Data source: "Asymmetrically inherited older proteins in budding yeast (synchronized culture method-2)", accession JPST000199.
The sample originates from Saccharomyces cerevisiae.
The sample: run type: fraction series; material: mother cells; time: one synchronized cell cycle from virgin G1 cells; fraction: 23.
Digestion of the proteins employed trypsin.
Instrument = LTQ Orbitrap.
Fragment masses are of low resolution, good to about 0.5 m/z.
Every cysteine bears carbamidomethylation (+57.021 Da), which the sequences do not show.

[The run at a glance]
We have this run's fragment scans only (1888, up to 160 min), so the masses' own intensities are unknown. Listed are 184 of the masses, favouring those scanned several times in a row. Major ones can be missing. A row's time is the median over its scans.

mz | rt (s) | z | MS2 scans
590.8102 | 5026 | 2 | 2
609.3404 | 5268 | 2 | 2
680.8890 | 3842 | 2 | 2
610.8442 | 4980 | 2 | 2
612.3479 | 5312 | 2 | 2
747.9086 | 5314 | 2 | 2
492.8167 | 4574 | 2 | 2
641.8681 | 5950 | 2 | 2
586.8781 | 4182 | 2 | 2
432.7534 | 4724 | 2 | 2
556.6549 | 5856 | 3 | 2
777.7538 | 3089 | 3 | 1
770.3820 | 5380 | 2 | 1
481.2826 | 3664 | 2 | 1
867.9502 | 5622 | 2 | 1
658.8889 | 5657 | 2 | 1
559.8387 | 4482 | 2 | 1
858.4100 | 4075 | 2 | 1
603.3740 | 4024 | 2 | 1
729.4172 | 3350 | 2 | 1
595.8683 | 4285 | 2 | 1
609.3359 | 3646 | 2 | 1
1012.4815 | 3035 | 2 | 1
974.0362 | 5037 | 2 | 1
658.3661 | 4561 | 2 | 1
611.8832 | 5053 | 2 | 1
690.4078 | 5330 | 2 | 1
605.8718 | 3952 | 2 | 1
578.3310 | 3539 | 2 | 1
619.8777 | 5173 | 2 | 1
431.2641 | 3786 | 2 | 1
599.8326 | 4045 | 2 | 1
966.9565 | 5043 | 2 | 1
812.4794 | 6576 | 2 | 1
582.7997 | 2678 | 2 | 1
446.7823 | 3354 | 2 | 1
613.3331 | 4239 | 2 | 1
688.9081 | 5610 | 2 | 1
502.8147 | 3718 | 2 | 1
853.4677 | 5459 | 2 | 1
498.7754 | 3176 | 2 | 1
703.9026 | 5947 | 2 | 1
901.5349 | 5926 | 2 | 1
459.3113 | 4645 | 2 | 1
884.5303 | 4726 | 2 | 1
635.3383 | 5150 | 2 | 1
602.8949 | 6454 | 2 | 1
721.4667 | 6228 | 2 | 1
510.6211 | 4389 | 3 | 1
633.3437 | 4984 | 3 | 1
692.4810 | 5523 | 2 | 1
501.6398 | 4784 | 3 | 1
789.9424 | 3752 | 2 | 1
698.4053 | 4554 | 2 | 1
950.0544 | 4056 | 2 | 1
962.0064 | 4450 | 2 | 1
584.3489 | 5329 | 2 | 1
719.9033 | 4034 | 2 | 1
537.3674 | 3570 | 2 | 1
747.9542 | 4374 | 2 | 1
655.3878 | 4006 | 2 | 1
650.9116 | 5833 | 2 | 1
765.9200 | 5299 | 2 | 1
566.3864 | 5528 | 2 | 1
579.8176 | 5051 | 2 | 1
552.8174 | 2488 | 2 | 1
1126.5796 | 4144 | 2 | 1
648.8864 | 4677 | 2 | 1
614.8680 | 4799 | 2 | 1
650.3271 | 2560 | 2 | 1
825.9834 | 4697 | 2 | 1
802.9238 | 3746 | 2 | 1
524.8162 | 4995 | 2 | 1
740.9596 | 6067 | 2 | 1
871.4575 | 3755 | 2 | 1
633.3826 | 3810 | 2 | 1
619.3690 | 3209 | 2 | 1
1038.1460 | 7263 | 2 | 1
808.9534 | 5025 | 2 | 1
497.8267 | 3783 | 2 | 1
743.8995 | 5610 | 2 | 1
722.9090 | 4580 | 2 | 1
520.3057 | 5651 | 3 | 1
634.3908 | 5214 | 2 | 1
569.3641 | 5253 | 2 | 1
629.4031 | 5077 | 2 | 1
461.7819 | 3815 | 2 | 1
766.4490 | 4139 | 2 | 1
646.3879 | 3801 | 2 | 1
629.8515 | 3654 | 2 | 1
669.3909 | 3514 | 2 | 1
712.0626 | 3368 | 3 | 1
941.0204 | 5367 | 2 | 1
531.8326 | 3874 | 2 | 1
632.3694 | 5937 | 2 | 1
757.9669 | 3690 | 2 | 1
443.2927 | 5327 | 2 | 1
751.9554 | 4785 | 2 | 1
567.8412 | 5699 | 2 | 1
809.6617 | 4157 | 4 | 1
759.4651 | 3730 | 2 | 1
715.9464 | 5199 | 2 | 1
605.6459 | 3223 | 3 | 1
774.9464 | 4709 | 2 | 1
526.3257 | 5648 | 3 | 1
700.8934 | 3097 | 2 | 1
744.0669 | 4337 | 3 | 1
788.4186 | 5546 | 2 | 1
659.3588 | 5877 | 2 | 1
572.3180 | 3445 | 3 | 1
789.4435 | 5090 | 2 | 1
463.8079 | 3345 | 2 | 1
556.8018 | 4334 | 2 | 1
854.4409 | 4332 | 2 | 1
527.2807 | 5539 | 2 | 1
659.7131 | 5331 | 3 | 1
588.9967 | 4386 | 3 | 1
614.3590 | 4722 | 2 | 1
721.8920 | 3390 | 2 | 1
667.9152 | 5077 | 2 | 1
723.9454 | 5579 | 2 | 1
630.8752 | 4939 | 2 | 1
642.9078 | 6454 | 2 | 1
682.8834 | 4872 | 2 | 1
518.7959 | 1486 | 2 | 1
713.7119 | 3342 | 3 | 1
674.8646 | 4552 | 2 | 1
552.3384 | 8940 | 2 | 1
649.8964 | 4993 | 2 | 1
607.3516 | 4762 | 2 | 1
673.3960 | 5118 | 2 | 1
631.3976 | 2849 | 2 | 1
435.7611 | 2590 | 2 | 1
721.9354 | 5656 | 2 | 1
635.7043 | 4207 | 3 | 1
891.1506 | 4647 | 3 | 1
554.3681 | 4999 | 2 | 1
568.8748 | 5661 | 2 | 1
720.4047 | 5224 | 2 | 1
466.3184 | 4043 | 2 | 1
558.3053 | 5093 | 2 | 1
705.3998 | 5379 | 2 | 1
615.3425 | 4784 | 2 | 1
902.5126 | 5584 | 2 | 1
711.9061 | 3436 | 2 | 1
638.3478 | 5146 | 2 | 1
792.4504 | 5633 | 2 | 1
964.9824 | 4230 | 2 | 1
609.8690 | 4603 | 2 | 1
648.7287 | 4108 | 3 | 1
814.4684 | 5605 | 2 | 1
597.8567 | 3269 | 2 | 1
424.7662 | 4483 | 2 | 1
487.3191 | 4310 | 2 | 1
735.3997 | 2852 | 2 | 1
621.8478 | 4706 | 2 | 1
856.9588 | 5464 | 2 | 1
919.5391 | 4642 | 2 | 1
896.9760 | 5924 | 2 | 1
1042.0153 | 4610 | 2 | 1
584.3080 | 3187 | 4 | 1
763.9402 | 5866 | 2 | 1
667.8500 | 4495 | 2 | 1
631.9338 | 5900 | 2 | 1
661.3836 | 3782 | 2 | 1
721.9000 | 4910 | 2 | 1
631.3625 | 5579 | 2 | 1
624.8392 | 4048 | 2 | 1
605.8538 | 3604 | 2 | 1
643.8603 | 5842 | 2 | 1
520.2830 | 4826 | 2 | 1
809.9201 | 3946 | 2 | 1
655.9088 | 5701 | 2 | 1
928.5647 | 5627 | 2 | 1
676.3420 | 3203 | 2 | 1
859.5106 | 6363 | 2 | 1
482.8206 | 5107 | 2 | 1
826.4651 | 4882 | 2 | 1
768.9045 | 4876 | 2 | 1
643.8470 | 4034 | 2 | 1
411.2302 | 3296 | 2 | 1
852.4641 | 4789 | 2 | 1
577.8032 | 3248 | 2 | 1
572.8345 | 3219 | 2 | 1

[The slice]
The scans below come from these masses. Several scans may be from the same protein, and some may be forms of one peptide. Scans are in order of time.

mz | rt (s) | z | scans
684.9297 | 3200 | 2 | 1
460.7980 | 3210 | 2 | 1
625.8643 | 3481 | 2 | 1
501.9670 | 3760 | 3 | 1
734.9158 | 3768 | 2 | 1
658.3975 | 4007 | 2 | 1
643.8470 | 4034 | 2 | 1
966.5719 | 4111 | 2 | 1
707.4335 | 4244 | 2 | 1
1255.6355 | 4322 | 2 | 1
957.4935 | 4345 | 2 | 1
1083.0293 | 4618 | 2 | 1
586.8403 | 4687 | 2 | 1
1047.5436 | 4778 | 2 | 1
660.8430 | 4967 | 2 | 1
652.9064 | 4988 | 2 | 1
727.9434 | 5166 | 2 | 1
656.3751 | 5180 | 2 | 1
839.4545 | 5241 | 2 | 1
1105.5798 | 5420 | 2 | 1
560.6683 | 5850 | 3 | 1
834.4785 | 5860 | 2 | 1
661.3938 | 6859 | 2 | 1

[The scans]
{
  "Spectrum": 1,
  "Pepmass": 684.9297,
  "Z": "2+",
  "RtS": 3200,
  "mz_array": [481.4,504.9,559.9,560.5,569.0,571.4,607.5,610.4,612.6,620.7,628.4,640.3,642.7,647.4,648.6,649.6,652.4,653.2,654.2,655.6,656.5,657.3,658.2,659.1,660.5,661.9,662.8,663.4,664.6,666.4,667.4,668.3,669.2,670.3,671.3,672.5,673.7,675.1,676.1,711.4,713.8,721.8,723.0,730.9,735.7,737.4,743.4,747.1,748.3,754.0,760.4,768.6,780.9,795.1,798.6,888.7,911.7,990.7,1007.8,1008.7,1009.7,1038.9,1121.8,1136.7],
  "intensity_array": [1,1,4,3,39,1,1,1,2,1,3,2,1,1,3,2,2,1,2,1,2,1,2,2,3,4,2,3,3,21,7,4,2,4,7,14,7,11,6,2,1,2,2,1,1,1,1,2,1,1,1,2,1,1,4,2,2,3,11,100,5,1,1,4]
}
Marked peaks: 1008.7 y9, 1009.7 y9 iso1, 798.6 y7, 990.7 y9-H2O, 628.4 y11(2+), 640.3 b6-H2O
Likeliest peptide: ILK[Label:13C(6)]PISTENLTK[Label:13C(6)]
Match probability: 0.99
Close rivals: none found
Source protein: 1-acyl-sn-glycerol-3-phosphate acyltransferase (SLC1, P33333)

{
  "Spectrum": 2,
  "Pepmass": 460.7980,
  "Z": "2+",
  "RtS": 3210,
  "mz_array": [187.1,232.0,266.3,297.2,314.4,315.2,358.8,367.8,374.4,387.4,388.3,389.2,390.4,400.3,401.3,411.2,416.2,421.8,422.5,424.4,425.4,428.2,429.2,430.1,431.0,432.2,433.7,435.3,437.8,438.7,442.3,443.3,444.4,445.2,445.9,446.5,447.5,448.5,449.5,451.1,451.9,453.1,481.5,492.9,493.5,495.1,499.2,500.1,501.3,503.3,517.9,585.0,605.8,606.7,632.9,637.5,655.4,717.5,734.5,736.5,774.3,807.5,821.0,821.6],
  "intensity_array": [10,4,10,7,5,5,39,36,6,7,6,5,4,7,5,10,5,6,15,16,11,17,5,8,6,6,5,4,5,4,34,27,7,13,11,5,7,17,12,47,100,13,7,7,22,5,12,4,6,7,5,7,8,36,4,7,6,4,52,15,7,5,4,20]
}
Marked peaks: 451.9 parent-H2O(2+), 734.5 y7, 367.8 y7(2+), 606.7 y6, 493.5 y5, 821.6 y8, 428.2 b4, 422.5 y4, 499.2 b5, 411.2 b4-NH3 or y8(2+), 266.3 y2, 187.1 b2, 297.2 b3-H2O, 481.5 b5-H2O, 637.5 b7-H2O, 655.4 b7, 429.2 b4 iso1, 315.2 b3, 500.1 b5 iso1, 717.5 y7-NH3
Likeliest peptide: VSQIAGVLK[Label:13C(6)]
Match probability: 0.99
Close rivals: none found
Source protein: Acetyl-coenzyme A synthetase 2 (ACS2, P52910)

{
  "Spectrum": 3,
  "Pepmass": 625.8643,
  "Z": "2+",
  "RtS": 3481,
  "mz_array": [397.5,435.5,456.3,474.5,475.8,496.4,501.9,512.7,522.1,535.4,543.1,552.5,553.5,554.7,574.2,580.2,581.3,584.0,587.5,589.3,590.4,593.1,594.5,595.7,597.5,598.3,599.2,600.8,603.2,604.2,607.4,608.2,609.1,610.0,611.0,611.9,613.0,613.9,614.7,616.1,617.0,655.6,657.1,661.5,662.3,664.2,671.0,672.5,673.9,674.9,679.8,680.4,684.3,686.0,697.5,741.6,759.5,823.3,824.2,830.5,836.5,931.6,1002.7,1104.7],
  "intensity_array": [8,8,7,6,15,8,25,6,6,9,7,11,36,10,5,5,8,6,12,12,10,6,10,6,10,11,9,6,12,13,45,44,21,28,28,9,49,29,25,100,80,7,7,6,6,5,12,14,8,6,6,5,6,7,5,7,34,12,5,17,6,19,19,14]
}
Marked peaks: 759.5 y7, 501.9 y10(2+), 1002.7 y10, 931.6 y9, 830.5 y8, 672.5 y6, 552.5 y11(2+), 741.6 y7-H2O
Likeliest peptide: FTATASLGVIHK[Label:13C(6)]
Match probability: 0.99
Close rivals: none found
Source protein: 26S proteasome regulatory subunit RPN2 (RPN2, P32565)

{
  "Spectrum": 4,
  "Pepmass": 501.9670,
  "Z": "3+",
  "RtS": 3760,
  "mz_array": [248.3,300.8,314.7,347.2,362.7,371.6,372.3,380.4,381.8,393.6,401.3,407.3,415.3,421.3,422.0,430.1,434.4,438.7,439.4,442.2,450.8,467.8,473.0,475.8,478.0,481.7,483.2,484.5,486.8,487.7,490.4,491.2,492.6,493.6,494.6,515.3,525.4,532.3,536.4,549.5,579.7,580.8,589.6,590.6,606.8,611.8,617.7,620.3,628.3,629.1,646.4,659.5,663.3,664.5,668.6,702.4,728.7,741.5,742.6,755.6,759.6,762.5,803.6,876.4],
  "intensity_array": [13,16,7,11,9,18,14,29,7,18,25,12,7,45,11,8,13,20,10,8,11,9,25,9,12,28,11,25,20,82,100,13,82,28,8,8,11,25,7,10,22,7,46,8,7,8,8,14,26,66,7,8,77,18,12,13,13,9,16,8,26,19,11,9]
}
Marked peaks: 663.3 b6, 629.1 y5, 421.3 y7(2+), 762.5 b7, 742.6 y6, 525.4 y9(2+), 611.8 b11(2+), 381.8 b7(2+)
Likeliest peptide: LIIDAHVLSFLTR[Label:13C(6)]
Match probability: 0.30
Close rivals: anything else (0.70)
Source protein: Cullin-8 (RTT101, P47050), if the peptide is right

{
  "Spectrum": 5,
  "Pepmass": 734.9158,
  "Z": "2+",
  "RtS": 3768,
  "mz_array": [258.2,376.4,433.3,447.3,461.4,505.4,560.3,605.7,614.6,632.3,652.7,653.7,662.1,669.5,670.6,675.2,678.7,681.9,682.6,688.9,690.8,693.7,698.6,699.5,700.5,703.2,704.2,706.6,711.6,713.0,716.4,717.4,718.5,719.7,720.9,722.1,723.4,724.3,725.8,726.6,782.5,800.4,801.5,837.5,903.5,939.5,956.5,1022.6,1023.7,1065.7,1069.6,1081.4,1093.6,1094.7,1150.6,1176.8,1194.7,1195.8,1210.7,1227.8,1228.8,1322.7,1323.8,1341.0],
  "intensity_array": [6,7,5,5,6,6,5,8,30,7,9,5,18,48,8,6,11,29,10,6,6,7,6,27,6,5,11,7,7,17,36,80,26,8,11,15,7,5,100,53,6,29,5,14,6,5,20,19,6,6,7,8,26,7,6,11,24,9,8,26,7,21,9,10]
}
Marked peaks: 725.8 parent-H2O(2+), 669.5 b6, 614.6 y12(2+), 800.4 y8, 1227.8 y12, 1093.6 b11, 1194.7 b12, 1322.7 b13, 956.5 y9, 1022.6 b10, 662.1 b13(2+), 837.5 b8, 678.7 y13(2+), 1176.8 b12-H2O, 1323.8 b13 iso1, 1195.8 b12 iso1, 670.6 b6 iso1, 1210.7 y12-NH3, 1094.7 b11 iso1, 632.3 y6, 1069.6 y10, 376.4 y3, 1228.8 y12 iso1, 1023.7 b10 iso1, 1065.7 a11, 782.5 y8-H2O, 258.2 y2-NH3, 447.3 y4, 939.5 y9-NH3, 801.5 y8 iso1
Likeliest peptide: IQSAIRPAGQATQK
Match probability: 0.99
Close rivals: none found
Source protein: Large ribosomal subunit protein uL4A (RPL4A, P10664) (or a close relative)

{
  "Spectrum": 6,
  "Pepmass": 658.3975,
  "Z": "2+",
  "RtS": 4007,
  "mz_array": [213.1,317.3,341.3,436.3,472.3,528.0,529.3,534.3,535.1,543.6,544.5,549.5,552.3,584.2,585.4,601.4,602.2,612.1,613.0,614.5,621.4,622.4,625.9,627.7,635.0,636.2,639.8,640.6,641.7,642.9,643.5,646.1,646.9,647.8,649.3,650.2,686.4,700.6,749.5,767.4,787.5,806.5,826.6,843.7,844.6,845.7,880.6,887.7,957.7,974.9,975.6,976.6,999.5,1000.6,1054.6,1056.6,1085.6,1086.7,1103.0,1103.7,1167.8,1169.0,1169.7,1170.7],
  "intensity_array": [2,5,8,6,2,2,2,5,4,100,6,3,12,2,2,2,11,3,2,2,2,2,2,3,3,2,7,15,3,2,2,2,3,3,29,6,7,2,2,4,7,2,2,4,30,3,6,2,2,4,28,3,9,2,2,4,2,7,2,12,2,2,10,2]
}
Marked peaks: 543.6 y10-H2O(2+), 844.6 y8, 649.3 parent-H2O(2+), 975.6 y9, 552.3 y10(2+), 1103.7 y10, 602.2 y11(2+), 341.3 b3, 686.4 y6, 1086.7 y10-NH3, 787.5 y7, 880.6 b8, 436.3 y4, 767.4 b7, 549.5 y5, 845.7 y8 iso1, 1085.6 y10-H2O, 213.1 b2, 472.3 b4, 826.6 y8-H2O, 529.3 b5
Likeliest peptide: IVQMGTHILGIK[Label:13C(6)]
Match probability: 0.99
Close rivals: none found
Source protein: Pyruvate carboxylase 1 (PYC1, P11154) (or a close relative)

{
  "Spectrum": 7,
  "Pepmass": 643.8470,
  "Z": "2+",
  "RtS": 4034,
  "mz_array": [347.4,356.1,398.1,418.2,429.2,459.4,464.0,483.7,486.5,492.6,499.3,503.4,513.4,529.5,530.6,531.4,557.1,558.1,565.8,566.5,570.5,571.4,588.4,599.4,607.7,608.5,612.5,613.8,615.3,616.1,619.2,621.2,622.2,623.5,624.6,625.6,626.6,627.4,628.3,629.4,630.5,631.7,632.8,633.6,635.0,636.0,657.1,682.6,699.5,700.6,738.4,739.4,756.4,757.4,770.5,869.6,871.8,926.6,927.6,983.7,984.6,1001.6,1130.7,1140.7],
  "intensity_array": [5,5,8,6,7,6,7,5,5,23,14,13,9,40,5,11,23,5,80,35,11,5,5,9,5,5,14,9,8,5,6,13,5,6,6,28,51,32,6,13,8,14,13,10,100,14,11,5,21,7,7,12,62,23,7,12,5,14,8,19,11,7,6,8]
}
Marked peaks: 635.0 parent-H2O(2+), 565.8 y11(2+), 756.4 y7, 492.6 y10(2+), 757.4 y7 iso1, 699.5 y6, 983.7 y10, 499.3 y4, 926.6 y9, 612.5 y5, 503.4 a6, 869.6 y8, 739.4 y7-NH3, 984.6 y10 iso1, 570.5 b7-H2O, 531.4 b6, 513.4 b6-H2O, 927.6 y9 iso1, 1140.7 b12, 770.5 b9-H2O, 700.6 y6 iso1, 464.0 y9(2+), 738.4 y7-H2O, 1130.7 y11, 418.2 b5, 588.4 b7, 682.6 y6-NH3
Likeliest peptide: GVFGGLGSLTNHK
Match probability: 0.99
Close rivals: none found
Source protein: Tricalbin-1 (TCB1, Q12466)

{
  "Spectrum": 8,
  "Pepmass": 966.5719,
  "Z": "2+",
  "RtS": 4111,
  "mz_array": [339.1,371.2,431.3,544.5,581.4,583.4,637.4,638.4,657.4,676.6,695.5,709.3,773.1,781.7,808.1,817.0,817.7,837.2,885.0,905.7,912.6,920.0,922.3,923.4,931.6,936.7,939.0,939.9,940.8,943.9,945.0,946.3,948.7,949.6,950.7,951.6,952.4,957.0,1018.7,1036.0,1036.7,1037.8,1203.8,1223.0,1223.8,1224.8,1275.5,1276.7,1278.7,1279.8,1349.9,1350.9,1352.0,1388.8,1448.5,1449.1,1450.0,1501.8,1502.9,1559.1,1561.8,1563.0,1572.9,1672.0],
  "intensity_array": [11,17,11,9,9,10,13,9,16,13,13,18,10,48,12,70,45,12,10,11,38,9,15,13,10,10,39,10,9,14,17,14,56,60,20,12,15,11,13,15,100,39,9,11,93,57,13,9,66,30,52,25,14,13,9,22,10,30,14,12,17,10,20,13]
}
Marked peaks: 1223.8 y12, 817.0 y16(2+), 1224.8 y12 iso1, 781.7 y15(2+), 1501.8 b15, 1572.9 b16, 709.3 b7, 1561.8 y15, 371.2 b4, 657.4 y6, 1502.9 b15 iso1, 1275.5 b13, 1672.0 b17, 676.6 y13(2+), 1388.8 b14, 431.3 y4, 1563.0 y15 iso1, 581.4 b6, 544.5 y5
Likeliest peptide: LGEAPIKPQGNAVLIAVNK
Match probability: 0.99
Close rivals: none found
Source protein: U3 small nucleolar RNA-associated protein 12 (DIP2, Q12220)

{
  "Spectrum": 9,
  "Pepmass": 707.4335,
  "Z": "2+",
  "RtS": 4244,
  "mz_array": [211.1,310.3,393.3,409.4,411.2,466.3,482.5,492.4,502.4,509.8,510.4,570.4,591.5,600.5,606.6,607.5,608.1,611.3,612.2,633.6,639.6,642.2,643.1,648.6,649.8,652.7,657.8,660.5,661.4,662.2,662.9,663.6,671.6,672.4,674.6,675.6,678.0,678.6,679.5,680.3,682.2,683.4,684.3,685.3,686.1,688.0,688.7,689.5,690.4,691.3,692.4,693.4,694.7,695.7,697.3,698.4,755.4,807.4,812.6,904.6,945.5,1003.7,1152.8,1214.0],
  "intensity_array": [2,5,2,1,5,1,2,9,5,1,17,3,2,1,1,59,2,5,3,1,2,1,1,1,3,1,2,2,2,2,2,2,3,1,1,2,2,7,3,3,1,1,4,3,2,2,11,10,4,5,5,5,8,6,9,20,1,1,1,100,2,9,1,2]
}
Marked peaks: 904.6 y8, 607.5 b6 or y11(2+), 698.4 parent-H2O(2+), 510.4 b5, 492.4 b5-H2O, 1003.7 y9, 678.6 a7, 502.4 y9(2+), 611.3 y5, 411.2 b4, 482.5 a5, 1152.8 b11
Likeliest peptide: VTPIVPVPIHVSR
Match probability: 0.99
Close rivals: none found
Source protein: GPI transamidase component GPI16 (GPI16, P38875)

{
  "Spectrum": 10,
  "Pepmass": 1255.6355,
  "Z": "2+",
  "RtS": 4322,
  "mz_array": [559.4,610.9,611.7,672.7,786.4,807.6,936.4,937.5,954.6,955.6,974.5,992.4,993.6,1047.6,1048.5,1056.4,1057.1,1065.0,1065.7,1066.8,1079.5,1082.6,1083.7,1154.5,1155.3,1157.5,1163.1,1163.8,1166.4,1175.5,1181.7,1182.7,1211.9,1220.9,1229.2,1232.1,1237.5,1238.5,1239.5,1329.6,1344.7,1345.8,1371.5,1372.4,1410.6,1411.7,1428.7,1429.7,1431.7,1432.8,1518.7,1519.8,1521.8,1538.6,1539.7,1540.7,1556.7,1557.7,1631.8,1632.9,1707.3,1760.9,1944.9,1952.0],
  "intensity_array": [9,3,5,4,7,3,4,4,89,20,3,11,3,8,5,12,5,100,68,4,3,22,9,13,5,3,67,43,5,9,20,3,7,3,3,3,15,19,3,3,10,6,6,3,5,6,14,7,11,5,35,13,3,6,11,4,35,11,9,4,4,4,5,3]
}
Marked peaks: 1065.0 y20(2+), 954.6 y9, 1163.1 y22(2+), 1518.7 y14, 1556.7 b15, 1082.6 y10, 1181.7 y11, 955.6 y9 iso1, 1428.7 b14, 1519.8 y14 iso1, 1557.7 b15 iso1, 992.4 b10, 1431.7 y13, 1539.7 b15-NH3, 1344.7 y12, 559.4 y5, 1083.7 y10 iso1, 1631.8 y15, 786.4 y7, 1429.7 b14 iso1, 1345.8 y12 iso1, 1411.7 b14-NH3, 1166.4 b12, 1944.9 y18, 1432.8 y13 iso1, 1410.6 b14-H2O, 1632.9 y15 iso1, 937.5 y9-NH3, 1540.7 b15-NH3 iso1, 936.4 y9-H2O, 1329.6 b13, 1079.5 b11, 993.6 b10 iso1, 1952.0 b19, 974.5 b10-H2O, 1182.7 y11 iso1
Likeliest peptide: GQPVPSGQQISSYVQPANINSPNK
Match probability: 0.99
Close rivals: none found
Source protein: CCR4-NOT transcriptional complex subunit CAF120 (CAF120, P53836)

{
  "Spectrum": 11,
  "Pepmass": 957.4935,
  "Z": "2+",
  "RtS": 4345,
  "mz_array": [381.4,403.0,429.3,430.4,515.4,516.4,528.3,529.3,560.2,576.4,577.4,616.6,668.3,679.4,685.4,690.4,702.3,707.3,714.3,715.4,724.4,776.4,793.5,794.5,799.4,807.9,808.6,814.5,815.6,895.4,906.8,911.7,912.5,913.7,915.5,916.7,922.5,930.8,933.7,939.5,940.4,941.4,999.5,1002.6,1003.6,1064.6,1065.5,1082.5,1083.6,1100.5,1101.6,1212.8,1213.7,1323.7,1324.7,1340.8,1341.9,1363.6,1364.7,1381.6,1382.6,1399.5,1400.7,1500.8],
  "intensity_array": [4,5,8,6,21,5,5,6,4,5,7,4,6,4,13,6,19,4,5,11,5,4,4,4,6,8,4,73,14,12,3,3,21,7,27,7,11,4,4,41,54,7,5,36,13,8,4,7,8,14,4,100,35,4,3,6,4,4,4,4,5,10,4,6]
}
Marked peaks: 1212.8 y12, 814.5 y8, 1002.6 y10, 1213.7 y12 iso1, 915.5 y9, 515.4 y5, 912.5 b7, 702.3 b5, 1100.5 b9, 815.6 y8 iso1, 685.4 b5-NH3, 1003.6 y10 iso1, 895.4 b7-NH3, 1399.5 b12, 807.9 y15(2+), 1083.6 b9-NH3, 916.7 y9 iso1, 1082.5 b9-H2O, 913.7 b7 iso1, 1500.8 y14, 1340.8 y13, 799.4 b6, 516.4 y5 iso1, 1382.6 b12-NH3, 999.5 b8, 1323.7 y13-NH3, 1400.7 b12 iso1, 1381.6 b12-H2O, 1341.9 y13 iso1, 1101.6 b9 iso1, 616.6 y6, 1324.7 y13-NH3 iso1
Likeliest peptide: IWNCQPISTPTTPTGIK
Match probability: 0.99
Close rivals: none found
Source protein: Sigma-like sequence protein 1, mitochondrial (SLS1, P42900)

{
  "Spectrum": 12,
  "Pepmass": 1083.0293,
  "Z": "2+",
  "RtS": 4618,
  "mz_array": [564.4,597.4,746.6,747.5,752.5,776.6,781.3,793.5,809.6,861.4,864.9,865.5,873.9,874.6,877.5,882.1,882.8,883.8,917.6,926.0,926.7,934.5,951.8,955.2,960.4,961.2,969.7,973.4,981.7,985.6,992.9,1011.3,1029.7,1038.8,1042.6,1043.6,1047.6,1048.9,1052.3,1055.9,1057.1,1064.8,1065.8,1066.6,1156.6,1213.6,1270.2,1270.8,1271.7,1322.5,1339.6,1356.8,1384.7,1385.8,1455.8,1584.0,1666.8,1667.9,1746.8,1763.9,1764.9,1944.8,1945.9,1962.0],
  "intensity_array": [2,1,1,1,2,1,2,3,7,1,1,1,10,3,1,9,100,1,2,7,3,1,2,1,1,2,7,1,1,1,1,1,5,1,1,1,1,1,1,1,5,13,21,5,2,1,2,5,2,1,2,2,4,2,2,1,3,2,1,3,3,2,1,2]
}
Marked peaks: 882.8 y20(2+), 873.9 y20-NH3(2+) or y20-H2O(2+), 926.0 y21(2+), 969.7 y22(2+), 1384.7 y16, 1763.9 y20, 1666.8 y19, 1764.9 y20 iso1, 1156.6 y13, 781.3 b8, 1385.8 y16 iso1, 1667.9 y19 iso1, 1042.6 y11
Likeliest peptide: INSSPPNANGGGGGGLGGMFNVGK[Label:13C(6)]
Match probability: 0.99
Close rivals: none found
Source protein: Mitochondrial inner membrane m-AAA protease component YTA10 (AFG3, P39925)

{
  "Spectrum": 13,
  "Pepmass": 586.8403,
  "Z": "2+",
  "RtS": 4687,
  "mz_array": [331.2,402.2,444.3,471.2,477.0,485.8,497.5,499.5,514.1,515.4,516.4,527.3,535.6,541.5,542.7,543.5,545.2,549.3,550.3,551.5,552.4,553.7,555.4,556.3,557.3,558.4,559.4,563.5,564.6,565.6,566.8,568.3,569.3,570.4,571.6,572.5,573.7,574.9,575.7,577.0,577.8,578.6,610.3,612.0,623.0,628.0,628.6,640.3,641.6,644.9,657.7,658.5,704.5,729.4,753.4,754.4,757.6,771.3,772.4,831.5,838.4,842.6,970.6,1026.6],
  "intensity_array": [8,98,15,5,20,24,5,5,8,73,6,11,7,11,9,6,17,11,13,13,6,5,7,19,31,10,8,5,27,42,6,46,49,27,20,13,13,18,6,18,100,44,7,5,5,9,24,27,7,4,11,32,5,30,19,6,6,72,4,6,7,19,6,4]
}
Marked peaks: 577.8 parent-H2O(2+), 402.2 y4, 515.4 y5, 771.3 b7, 658.5 b6, 729.4 y7, 640.3 b6-H2O, 485.8 y9(2+), 628.6 y6, 842.6 y8, 753.4 b7-H2O, 545.2 b5, 444.3 b4, 551.5 y10(2+), 527.3 b5-H2O, 331.2 b3, 610.3 y6-H2O, 516.4 y5 iso1, 970.6 y9, 497.5 y5-H2O, 1026.6 b10, 772.4 b7 iso1
Likeliest peptide: AMQLTLLPGTK
Match probability: 0.99
Close rivals: none found
Source protein: Protein adenylyltransferase SelO, mitochondrial (FMP40, Q08968)

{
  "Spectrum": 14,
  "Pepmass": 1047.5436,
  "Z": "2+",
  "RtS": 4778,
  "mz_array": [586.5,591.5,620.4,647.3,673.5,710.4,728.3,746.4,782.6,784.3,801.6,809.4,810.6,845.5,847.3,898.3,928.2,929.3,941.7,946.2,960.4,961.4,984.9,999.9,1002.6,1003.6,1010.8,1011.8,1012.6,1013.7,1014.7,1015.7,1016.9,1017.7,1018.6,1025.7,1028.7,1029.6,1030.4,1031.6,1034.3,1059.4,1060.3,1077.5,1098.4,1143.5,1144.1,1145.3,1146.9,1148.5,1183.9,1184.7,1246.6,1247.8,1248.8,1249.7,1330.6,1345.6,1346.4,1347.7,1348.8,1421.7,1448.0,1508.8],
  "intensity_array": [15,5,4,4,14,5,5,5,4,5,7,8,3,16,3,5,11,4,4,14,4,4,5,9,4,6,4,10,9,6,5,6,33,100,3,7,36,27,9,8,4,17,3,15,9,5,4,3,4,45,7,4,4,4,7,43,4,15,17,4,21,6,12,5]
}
Marked peaks: 1017.7 y9, 1148.5 y10, 1249.7 y11, 1348.8 y12, 1059.4 b11-H2O, 845.5 b9, 1077.5 b11, 1448.0 y13, 746.4 b8, 728.3 b8-H2O, 647.3 b7, 1018.6 y9 iso1, 1060.3 b11-H2O iso1
Likeliest peptide: GVCASTAVVTMPLQSPVTNR[Label:13C(6)]
Match probability: 0.90
Close rivals: none found
Source protein: Biotin--protein ligase (BPL1, P48445)

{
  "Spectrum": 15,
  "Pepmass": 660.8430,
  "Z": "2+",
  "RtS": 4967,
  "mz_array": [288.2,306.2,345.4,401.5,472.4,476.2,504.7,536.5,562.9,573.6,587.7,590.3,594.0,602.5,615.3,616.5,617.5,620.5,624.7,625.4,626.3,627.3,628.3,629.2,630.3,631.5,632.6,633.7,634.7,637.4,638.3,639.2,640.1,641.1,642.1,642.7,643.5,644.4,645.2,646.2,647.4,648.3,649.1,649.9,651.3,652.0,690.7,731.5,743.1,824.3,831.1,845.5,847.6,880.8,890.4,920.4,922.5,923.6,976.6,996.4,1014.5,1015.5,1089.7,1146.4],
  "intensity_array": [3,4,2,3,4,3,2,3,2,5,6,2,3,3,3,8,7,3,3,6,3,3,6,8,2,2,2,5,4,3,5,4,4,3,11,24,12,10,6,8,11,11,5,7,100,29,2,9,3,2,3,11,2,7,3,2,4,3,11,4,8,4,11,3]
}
Marked peaks: 652.0 parent-H2O(2+), 845.5 y8, 976.6 y9, 1089.7 y10, 644.4 y6, 731.5 y7, 472.4 y4, 476.2 b4, 288.2 y2, 920.4 b9, 345.4 b3, 590.3 b5
Likeliest peptide: ACLMNSATALLR
Match probability: 0.99
Close rivals: none found
Source protein: Helicase SEN1 (SEN1, Q00416)

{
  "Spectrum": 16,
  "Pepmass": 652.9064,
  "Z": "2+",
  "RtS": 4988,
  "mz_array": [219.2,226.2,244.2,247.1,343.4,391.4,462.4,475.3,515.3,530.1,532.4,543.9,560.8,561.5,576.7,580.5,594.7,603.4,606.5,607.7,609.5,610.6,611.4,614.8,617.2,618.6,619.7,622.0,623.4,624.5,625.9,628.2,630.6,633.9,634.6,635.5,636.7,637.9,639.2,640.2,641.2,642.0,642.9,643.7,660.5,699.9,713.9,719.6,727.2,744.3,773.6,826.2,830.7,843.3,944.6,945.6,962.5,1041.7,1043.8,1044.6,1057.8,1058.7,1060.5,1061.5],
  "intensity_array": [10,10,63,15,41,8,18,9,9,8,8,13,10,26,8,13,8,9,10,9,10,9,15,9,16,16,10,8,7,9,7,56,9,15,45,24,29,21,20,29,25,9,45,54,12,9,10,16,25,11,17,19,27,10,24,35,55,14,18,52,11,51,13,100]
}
Marked peaks: 643.7 parent-H2O(2+), 1058.7 y10, 830.7 y8, 561.5 y5, 944.6 y9, 462.4 y4, 773.6 y7, 247.1 b2, 1041.7 y10-NH3, 660.5 y6, 219.2 a2, 475.3 b4, 603.4 y11(2+), 515.3 b5-NH3, 530.1 y10(2+), 532.4 b5
Likeliest peptide: VFNNGIVVLVPK[Label:13C(6)]
Match probability: 0.99
Close rivals: none found
Source protein: Exosome complex exonuclease DIS3 (DIS3, Q08162)

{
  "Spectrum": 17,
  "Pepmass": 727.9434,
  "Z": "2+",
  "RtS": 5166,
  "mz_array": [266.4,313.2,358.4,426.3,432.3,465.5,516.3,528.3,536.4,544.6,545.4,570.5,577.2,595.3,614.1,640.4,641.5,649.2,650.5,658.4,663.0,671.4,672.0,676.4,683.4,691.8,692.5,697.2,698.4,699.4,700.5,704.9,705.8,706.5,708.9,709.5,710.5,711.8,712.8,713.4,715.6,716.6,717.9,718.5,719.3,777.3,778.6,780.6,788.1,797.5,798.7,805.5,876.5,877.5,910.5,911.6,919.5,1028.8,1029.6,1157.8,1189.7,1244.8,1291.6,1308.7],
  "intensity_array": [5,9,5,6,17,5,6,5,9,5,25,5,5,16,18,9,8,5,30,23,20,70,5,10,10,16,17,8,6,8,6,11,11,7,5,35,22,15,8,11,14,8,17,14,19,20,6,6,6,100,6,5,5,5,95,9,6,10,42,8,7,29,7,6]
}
Marked peaks: no assignments
Likeliest peptide: not identified

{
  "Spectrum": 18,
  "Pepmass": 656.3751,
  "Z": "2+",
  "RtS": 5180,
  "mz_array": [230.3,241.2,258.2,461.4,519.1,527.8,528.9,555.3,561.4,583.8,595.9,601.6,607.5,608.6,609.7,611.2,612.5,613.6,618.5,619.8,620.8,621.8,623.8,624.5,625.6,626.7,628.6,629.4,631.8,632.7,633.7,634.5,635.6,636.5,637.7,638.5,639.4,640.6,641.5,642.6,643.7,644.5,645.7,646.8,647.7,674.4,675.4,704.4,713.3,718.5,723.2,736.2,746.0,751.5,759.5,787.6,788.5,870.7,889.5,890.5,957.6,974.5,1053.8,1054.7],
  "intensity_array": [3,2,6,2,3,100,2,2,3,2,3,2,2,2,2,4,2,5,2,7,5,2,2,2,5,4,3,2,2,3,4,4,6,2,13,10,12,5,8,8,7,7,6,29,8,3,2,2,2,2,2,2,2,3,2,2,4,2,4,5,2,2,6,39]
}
Marked peaks: 527.8 y9(2+), 1054.7 y9, 641.5 a6, 258.2 b2, 625.6 y5-H2O, 230.3 a2, 555.3 b5, 957.6 y8
Likeliest peptide: WAPSLNTIIYK[Label:13C(6)]
Match probability: 0.90
Close rivals: none found
Source protein: Nuclear protein STH1/NPS1 (STH1, P32597)

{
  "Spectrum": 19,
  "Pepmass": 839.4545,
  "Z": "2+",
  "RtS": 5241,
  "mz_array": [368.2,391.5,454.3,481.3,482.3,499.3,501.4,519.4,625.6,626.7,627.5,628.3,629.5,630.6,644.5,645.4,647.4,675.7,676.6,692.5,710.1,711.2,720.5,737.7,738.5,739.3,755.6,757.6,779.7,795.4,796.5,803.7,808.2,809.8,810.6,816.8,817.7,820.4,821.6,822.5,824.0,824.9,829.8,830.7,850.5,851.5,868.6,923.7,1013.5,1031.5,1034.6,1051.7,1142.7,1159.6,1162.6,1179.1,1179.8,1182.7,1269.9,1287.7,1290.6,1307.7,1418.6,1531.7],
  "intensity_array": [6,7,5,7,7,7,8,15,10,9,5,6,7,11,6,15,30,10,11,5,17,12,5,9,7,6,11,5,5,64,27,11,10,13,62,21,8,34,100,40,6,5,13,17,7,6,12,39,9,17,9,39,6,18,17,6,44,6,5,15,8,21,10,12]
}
Marked peaks: 810.6 y6, 1179.8 y9, 923.7 y7, 1051.7 y8, 647.4 y5, 1307.7 y10, 1159.6 b10, 830.7 parent-H2O(2+), 1031.5 b9, 1162.6 y9-NH3, 519.4 y4, 1287.7 b11, 1531.7 b13, 868.6 b8, 755.6 b7, 1418.6 b12, 1034.6 y8-NH3, 1013.5 b9-H2O, 501.4 y4-H2O, 1290.6 y10-NH3, 391.5 y3, 850.5 b8-H2O, 499.3 b5, 481.3 b5-H2O, 629.5 y5-H2O, 1142.7 b10-NH3
Likeliest peptide: LSGLQQQLYQQMLK
Match probability: 0.99
Close rivals: none found
Source protein: Nuclear protein STH1/NPS1 (STH1, P32597)

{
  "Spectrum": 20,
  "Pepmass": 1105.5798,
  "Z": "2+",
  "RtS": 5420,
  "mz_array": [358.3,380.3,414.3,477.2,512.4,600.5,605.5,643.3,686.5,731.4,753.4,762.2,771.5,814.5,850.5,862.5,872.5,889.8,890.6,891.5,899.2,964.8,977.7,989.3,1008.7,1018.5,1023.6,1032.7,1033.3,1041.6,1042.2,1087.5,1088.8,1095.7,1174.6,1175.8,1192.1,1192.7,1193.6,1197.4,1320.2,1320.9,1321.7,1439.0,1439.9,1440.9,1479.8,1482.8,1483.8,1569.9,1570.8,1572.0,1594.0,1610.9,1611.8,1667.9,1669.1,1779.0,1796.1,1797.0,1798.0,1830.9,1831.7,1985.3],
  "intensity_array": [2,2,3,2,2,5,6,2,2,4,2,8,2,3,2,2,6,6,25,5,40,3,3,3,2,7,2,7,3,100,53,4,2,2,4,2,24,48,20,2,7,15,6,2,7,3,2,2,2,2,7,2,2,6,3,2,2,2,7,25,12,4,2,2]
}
Marked peaks: no assignments
Likeliest peptide: not identified

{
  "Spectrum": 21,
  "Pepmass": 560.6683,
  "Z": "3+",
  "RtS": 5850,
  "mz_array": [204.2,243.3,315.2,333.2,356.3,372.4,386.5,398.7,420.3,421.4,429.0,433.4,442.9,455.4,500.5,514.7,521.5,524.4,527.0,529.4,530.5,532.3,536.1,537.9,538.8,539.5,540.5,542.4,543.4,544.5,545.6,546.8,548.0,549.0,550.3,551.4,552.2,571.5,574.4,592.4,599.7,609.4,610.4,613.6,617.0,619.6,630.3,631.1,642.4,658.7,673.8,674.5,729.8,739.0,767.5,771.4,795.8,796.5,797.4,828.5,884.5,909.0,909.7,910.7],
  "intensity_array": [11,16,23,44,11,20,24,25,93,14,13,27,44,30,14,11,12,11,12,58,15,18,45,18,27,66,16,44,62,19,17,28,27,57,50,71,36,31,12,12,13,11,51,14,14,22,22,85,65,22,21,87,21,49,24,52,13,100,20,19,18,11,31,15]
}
Marked peaks: 796.5 y7, 539.5 y5, 771.4 b8, 610.4 y6, 536.1 b10(2+), 442.9 b9(2+), 909.7 y8, 571.5 b11(2+), 455.4 y8(2+), 386.5 b8(2+), 797.4 y7 iso1, 884.5 b9, 540.5 y5 iso1, 910.7 y8 iso1, 592.4 y6-H2O
Likeliest peptide: GGK[Label:13C(6)]PAQLIIWALSEGK[Label:13C(6)]
Match probability: 0.80
Close rivals: anything else (0.20)
Source protein: Eukaryotic translation initiation factor 2A (YGR054W, P53235), if the peptide is right

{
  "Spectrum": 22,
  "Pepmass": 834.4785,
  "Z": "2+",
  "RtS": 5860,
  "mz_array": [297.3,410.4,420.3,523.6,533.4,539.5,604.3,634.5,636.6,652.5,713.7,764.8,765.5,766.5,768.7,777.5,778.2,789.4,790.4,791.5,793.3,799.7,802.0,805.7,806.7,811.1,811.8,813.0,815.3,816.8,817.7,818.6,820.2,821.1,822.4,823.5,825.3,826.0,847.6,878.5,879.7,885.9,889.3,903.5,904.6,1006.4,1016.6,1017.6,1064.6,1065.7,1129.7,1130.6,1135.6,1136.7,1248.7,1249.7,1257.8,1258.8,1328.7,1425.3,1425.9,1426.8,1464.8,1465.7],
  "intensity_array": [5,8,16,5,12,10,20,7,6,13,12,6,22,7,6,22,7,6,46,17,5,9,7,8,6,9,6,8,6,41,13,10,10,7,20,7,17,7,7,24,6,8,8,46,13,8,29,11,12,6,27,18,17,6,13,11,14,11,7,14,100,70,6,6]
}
Marked peaks: 1425.9 y13, 1426.8 y13 iso1, 790.4 y7, 903.5 y8, 1016.6 y9, 1129.7 y10, 878.5 b9, 765.5 b8, 777.5 y14(2+), 604.3 y6, 1130.6 y10 iso1, 791.5 y7 iso1, 1135.6 b11, 420.3 y4, 1257.8 y11, 652.5 b7, 1248.7 b12, 904.6 y8 iso1, 533.4 y5, 713.7 y13(2+), 1064.6 b10, 1017.6 y9 iso1, 1258.8 y11 iso1, 1249.7 b12 iso1, 539.5 b6, 1328.7 y12, 766.5 b8 iso1, 634.5 b7-H2O, 1464.8 b14, 1465.7 b14 iso1, 879.7 b9 iso1, 1065.7 b10 iso1, 1136.7 b11 iso1
Likeliest peptide: GGKPAQLIIWALSEGK
Match probability: 0.99
Close rivals: none found
Source protein: Eukaryotic translation initiation factor 2A (YGR054W, P53235)

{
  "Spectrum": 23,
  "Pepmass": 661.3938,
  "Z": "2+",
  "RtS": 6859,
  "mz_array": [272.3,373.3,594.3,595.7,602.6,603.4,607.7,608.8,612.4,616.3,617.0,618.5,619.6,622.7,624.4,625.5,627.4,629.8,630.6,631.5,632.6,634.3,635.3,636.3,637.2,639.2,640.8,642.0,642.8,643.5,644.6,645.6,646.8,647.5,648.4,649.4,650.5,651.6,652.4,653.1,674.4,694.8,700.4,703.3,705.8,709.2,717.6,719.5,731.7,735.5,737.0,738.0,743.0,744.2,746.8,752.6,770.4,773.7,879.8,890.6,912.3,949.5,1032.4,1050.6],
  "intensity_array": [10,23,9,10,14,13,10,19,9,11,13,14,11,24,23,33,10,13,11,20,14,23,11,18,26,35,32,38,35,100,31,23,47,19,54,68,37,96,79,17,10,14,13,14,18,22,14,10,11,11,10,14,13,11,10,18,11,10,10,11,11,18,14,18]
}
Marked peaks: no assignments
Likeliest peptide: no confident match

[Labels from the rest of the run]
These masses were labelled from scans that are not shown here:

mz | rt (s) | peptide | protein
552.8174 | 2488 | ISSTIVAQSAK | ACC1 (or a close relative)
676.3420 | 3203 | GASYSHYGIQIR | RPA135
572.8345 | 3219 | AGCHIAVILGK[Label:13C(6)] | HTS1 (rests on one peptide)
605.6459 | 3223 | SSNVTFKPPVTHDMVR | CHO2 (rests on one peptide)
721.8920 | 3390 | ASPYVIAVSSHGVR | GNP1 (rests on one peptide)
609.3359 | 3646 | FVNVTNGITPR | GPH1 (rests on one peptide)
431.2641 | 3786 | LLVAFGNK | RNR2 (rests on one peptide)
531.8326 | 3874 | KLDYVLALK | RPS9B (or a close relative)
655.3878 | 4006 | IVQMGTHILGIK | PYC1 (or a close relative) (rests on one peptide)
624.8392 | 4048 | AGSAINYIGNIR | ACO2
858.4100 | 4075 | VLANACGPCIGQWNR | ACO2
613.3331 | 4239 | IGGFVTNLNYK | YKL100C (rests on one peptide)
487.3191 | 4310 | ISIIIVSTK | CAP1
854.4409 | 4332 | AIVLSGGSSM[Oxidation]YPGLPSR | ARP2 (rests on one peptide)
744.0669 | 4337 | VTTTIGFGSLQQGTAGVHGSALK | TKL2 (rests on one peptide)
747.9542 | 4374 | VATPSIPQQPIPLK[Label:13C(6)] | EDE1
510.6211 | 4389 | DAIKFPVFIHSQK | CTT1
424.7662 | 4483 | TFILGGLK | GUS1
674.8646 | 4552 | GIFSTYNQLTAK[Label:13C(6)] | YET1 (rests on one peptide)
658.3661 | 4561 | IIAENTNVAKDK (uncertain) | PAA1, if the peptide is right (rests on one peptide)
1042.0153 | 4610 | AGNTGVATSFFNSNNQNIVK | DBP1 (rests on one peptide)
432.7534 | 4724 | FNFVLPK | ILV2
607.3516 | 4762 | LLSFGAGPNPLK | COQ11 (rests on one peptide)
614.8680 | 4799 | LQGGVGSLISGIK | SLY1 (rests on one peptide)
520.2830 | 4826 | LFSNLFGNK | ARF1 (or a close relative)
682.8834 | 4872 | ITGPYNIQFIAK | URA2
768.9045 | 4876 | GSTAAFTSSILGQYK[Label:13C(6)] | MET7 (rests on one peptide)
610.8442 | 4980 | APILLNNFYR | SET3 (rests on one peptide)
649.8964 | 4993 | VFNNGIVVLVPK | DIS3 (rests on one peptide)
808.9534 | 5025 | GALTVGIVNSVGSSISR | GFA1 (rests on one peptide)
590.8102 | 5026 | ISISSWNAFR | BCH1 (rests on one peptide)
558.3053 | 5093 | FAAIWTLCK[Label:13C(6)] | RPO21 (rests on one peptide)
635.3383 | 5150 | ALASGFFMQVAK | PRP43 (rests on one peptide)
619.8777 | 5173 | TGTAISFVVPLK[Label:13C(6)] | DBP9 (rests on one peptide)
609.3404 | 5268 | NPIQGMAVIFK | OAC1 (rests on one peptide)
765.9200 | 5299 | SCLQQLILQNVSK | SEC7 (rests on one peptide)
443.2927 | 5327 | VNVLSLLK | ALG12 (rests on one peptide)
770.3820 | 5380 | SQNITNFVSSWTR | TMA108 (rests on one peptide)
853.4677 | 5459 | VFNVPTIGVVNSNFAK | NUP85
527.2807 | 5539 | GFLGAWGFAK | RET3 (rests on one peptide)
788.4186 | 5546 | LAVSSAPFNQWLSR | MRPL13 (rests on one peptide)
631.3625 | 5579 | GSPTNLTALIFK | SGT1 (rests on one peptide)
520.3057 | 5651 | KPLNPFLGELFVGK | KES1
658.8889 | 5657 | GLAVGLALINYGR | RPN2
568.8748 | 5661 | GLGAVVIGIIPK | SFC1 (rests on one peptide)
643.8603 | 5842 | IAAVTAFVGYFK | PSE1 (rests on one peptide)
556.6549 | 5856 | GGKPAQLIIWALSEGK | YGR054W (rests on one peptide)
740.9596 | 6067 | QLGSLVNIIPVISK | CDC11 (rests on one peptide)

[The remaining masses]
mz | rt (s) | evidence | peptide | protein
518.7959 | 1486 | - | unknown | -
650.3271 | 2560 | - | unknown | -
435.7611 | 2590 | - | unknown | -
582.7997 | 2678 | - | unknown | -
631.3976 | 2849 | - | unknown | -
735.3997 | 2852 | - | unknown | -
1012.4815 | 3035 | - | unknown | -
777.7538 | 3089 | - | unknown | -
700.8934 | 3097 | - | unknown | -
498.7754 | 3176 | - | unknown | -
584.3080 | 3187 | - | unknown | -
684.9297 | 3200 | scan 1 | ILK[Label:13C(6)]PISTENLTK[Label:13C(6)] | SLC1
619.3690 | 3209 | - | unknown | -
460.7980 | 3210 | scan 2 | VSQIAGVLK[Label:13C(6)] | ACS2
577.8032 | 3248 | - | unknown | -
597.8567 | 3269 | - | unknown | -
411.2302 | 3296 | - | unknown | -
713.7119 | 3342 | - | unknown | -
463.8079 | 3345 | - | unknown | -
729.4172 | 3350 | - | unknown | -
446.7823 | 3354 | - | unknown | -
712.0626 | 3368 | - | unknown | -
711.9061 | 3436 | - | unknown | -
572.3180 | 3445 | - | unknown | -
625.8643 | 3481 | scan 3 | FTATASLGVIHK[Label:13C(6)] | RPN2
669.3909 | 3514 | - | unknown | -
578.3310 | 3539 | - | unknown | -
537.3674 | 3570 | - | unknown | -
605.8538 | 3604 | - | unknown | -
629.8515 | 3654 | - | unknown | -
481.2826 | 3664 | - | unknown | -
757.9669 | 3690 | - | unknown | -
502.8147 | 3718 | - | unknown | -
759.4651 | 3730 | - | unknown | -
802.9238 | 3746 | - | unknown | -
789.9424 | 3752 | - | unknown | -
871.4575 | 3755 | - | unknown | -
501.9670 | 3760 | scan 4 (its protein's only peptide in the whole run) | LIIDAHVLSFLTR[Label:13C(6)] (only a guess) | RTT101, if the peptide is right (rests on one peptide)
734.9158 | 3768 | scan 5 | IQSAIRPAGQATQK | RPL4A (or a close relative)
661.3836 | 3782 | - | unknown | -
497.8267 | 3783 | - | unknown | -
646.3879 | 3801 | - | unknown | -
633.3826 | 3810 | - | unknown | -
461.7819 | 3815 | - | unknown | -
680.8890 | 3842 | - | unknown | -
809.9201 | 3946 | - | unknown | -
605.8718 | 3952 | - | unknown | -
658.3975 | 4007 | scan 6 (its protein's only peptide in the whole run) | IVQMGTHILGIK[Label:13C(6)] | PYC1 (or a close relative) (rests on one peptide)
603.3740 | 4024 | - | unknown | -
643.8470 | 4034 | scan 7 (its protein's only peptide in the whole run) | GVFGGLGSLTNHK | TCB1 (rests on one peptide)
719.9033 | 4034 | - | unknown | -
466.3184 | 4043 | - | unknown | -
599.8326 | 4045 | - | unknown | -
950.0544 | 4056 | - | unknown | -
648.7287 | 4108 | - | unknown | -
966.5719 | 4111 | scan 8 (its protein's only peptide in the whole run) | LGEAPIKPQGNAVLIAVNK | DIP2 (rests on one peptide)
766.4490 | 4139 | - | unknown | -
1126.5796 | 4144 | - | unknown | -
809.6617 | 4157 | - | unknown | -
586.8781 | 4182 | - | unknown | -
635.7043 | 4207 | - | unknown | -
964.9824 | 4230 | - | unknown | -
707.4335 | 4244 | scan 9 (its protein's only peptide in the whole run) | VTPIVPVPIHVSR | GPI16 (rests on one peptide)
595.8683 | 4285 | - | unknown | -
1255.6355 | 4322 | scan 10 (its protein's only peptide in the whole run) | GQPVPSGQQISSYVQPANINSPNK | CAF120 (rests on one peptide)
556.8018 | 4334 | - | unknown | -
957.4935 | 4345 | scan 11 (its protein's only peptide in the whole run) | IWNCQPISTPTTPTGIK | SLS1 (rests on one peptide)
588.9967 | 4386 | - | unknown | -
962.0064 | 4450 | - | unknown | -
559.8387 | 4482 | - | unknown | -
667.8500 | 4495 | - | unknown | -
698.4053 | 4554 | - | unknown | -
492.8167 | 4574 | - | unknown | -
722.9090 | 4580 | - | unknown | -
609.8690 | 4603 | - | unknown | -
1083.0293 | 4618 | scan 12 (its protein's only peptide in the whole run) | INSSPPNANGGGGGGLGGMFNVGK[Label:13C(6)] | AFG3 (rests on one peptide)
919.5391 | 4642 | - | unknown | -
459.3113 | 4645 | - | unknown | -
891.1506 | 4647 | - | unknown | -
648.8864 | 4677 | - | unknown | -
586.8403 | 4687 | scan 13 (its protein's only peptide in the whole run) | AMQLTLLPGTK | FMP40 (rests on one peptide)
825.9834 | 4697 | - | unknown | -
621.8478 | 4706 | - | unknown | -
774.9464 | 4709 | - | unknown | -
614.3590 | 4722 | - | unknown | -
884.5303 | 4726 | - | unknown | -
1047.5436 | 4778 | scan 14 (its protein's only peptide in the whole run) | GVCASTAVVTMPLQSPVTNR[Label:13C(6)] | BPL1 (rests on one peptide)
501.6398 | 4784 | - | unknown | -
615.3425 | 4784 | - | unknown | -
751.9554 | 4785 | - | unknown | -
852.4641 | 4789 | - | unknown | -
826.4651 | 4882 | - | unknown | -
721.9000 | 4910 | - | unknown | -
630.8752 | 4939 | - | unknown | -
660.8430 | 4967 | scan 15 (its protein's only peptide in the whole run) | ACLMNSATALLR | SEN1 (rests on one peptide)
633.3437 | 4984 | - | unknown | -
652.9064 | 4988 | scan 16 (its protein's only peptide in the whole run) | VFNNGIVVLVPK[Label:13C(6)] | DIS3 (rests on one peptide)
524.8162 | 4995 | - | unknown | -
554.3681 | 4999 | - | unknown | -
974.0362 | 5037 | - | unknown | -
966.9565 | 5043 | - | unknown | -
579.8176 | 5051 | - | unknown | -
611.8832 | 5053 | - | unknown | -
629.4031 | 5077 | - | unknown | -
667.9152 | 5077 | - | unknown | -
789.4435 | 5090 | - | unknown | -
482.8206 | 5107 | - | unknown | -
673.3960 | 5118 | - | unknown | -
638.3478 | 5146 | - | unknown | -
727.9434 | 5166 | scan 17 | unknown | -
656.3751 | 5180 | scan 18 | WAPSLNTIIYK[Label:13C(6)] | STH1
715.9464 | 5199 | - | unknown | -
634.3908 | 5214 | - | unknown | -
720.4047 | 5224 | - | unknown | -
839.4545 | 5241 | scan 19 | LSGLQQQLYQQMLK | STH1
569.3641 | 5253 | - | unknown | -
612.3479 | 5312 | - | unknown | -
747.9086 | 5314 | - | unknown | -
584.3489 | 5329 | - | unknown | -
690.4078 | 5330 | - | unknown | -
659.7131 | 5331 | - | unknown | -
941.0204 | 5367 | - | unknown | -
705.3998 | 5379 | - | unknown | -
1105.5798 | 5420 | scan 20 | unknown | -
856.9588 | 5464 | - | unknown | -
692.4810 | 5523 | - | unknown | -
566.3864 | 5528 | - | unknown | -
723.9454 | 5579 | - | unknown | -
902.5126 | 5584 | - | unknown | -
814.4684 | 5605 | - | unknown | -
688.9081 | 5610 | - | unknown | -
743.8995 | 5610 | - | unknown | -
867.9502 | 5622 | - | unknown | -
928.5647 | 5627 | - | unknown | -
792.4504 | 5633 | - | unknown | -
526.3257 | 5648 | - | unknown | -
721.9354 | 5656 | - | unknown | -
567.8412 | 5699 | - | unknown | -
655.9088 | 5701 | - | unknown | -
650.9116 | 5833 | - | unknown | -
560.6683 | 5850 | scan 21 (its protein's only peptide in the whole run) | GGK[Label:13C(6)]PAQLIIWALSEGK[Label:13C(6)] (uncertain) | YGR054W, if the peptide is right (rests on one peptide)
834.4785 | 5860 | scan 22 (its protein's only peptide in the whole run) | GGKPAQLIIWALSEGK | YGR054W (rests on one peptide)
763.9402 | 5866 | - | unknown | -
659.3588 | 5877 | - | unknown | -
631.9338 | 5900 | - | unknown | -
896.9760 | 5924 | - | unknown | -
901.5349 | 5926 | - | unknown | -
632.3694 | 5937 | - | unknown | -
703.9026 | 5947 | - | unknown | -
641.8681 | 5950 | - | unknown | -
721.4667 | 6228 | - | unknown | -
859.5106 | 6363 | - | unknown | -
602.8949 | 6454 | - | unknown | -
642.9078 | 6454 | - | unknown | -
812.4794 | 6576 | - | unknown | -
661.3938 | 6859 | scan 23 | unknown | -
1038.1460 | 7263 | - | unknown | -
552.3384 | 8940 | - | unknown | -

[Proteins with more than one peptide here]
- Scans 18 and 19: 2 peptides of Nuclear protein STH1/NPS1 (STH1, P32597). These scans cover residues 541-551 and 718-731 of its 1359 residues.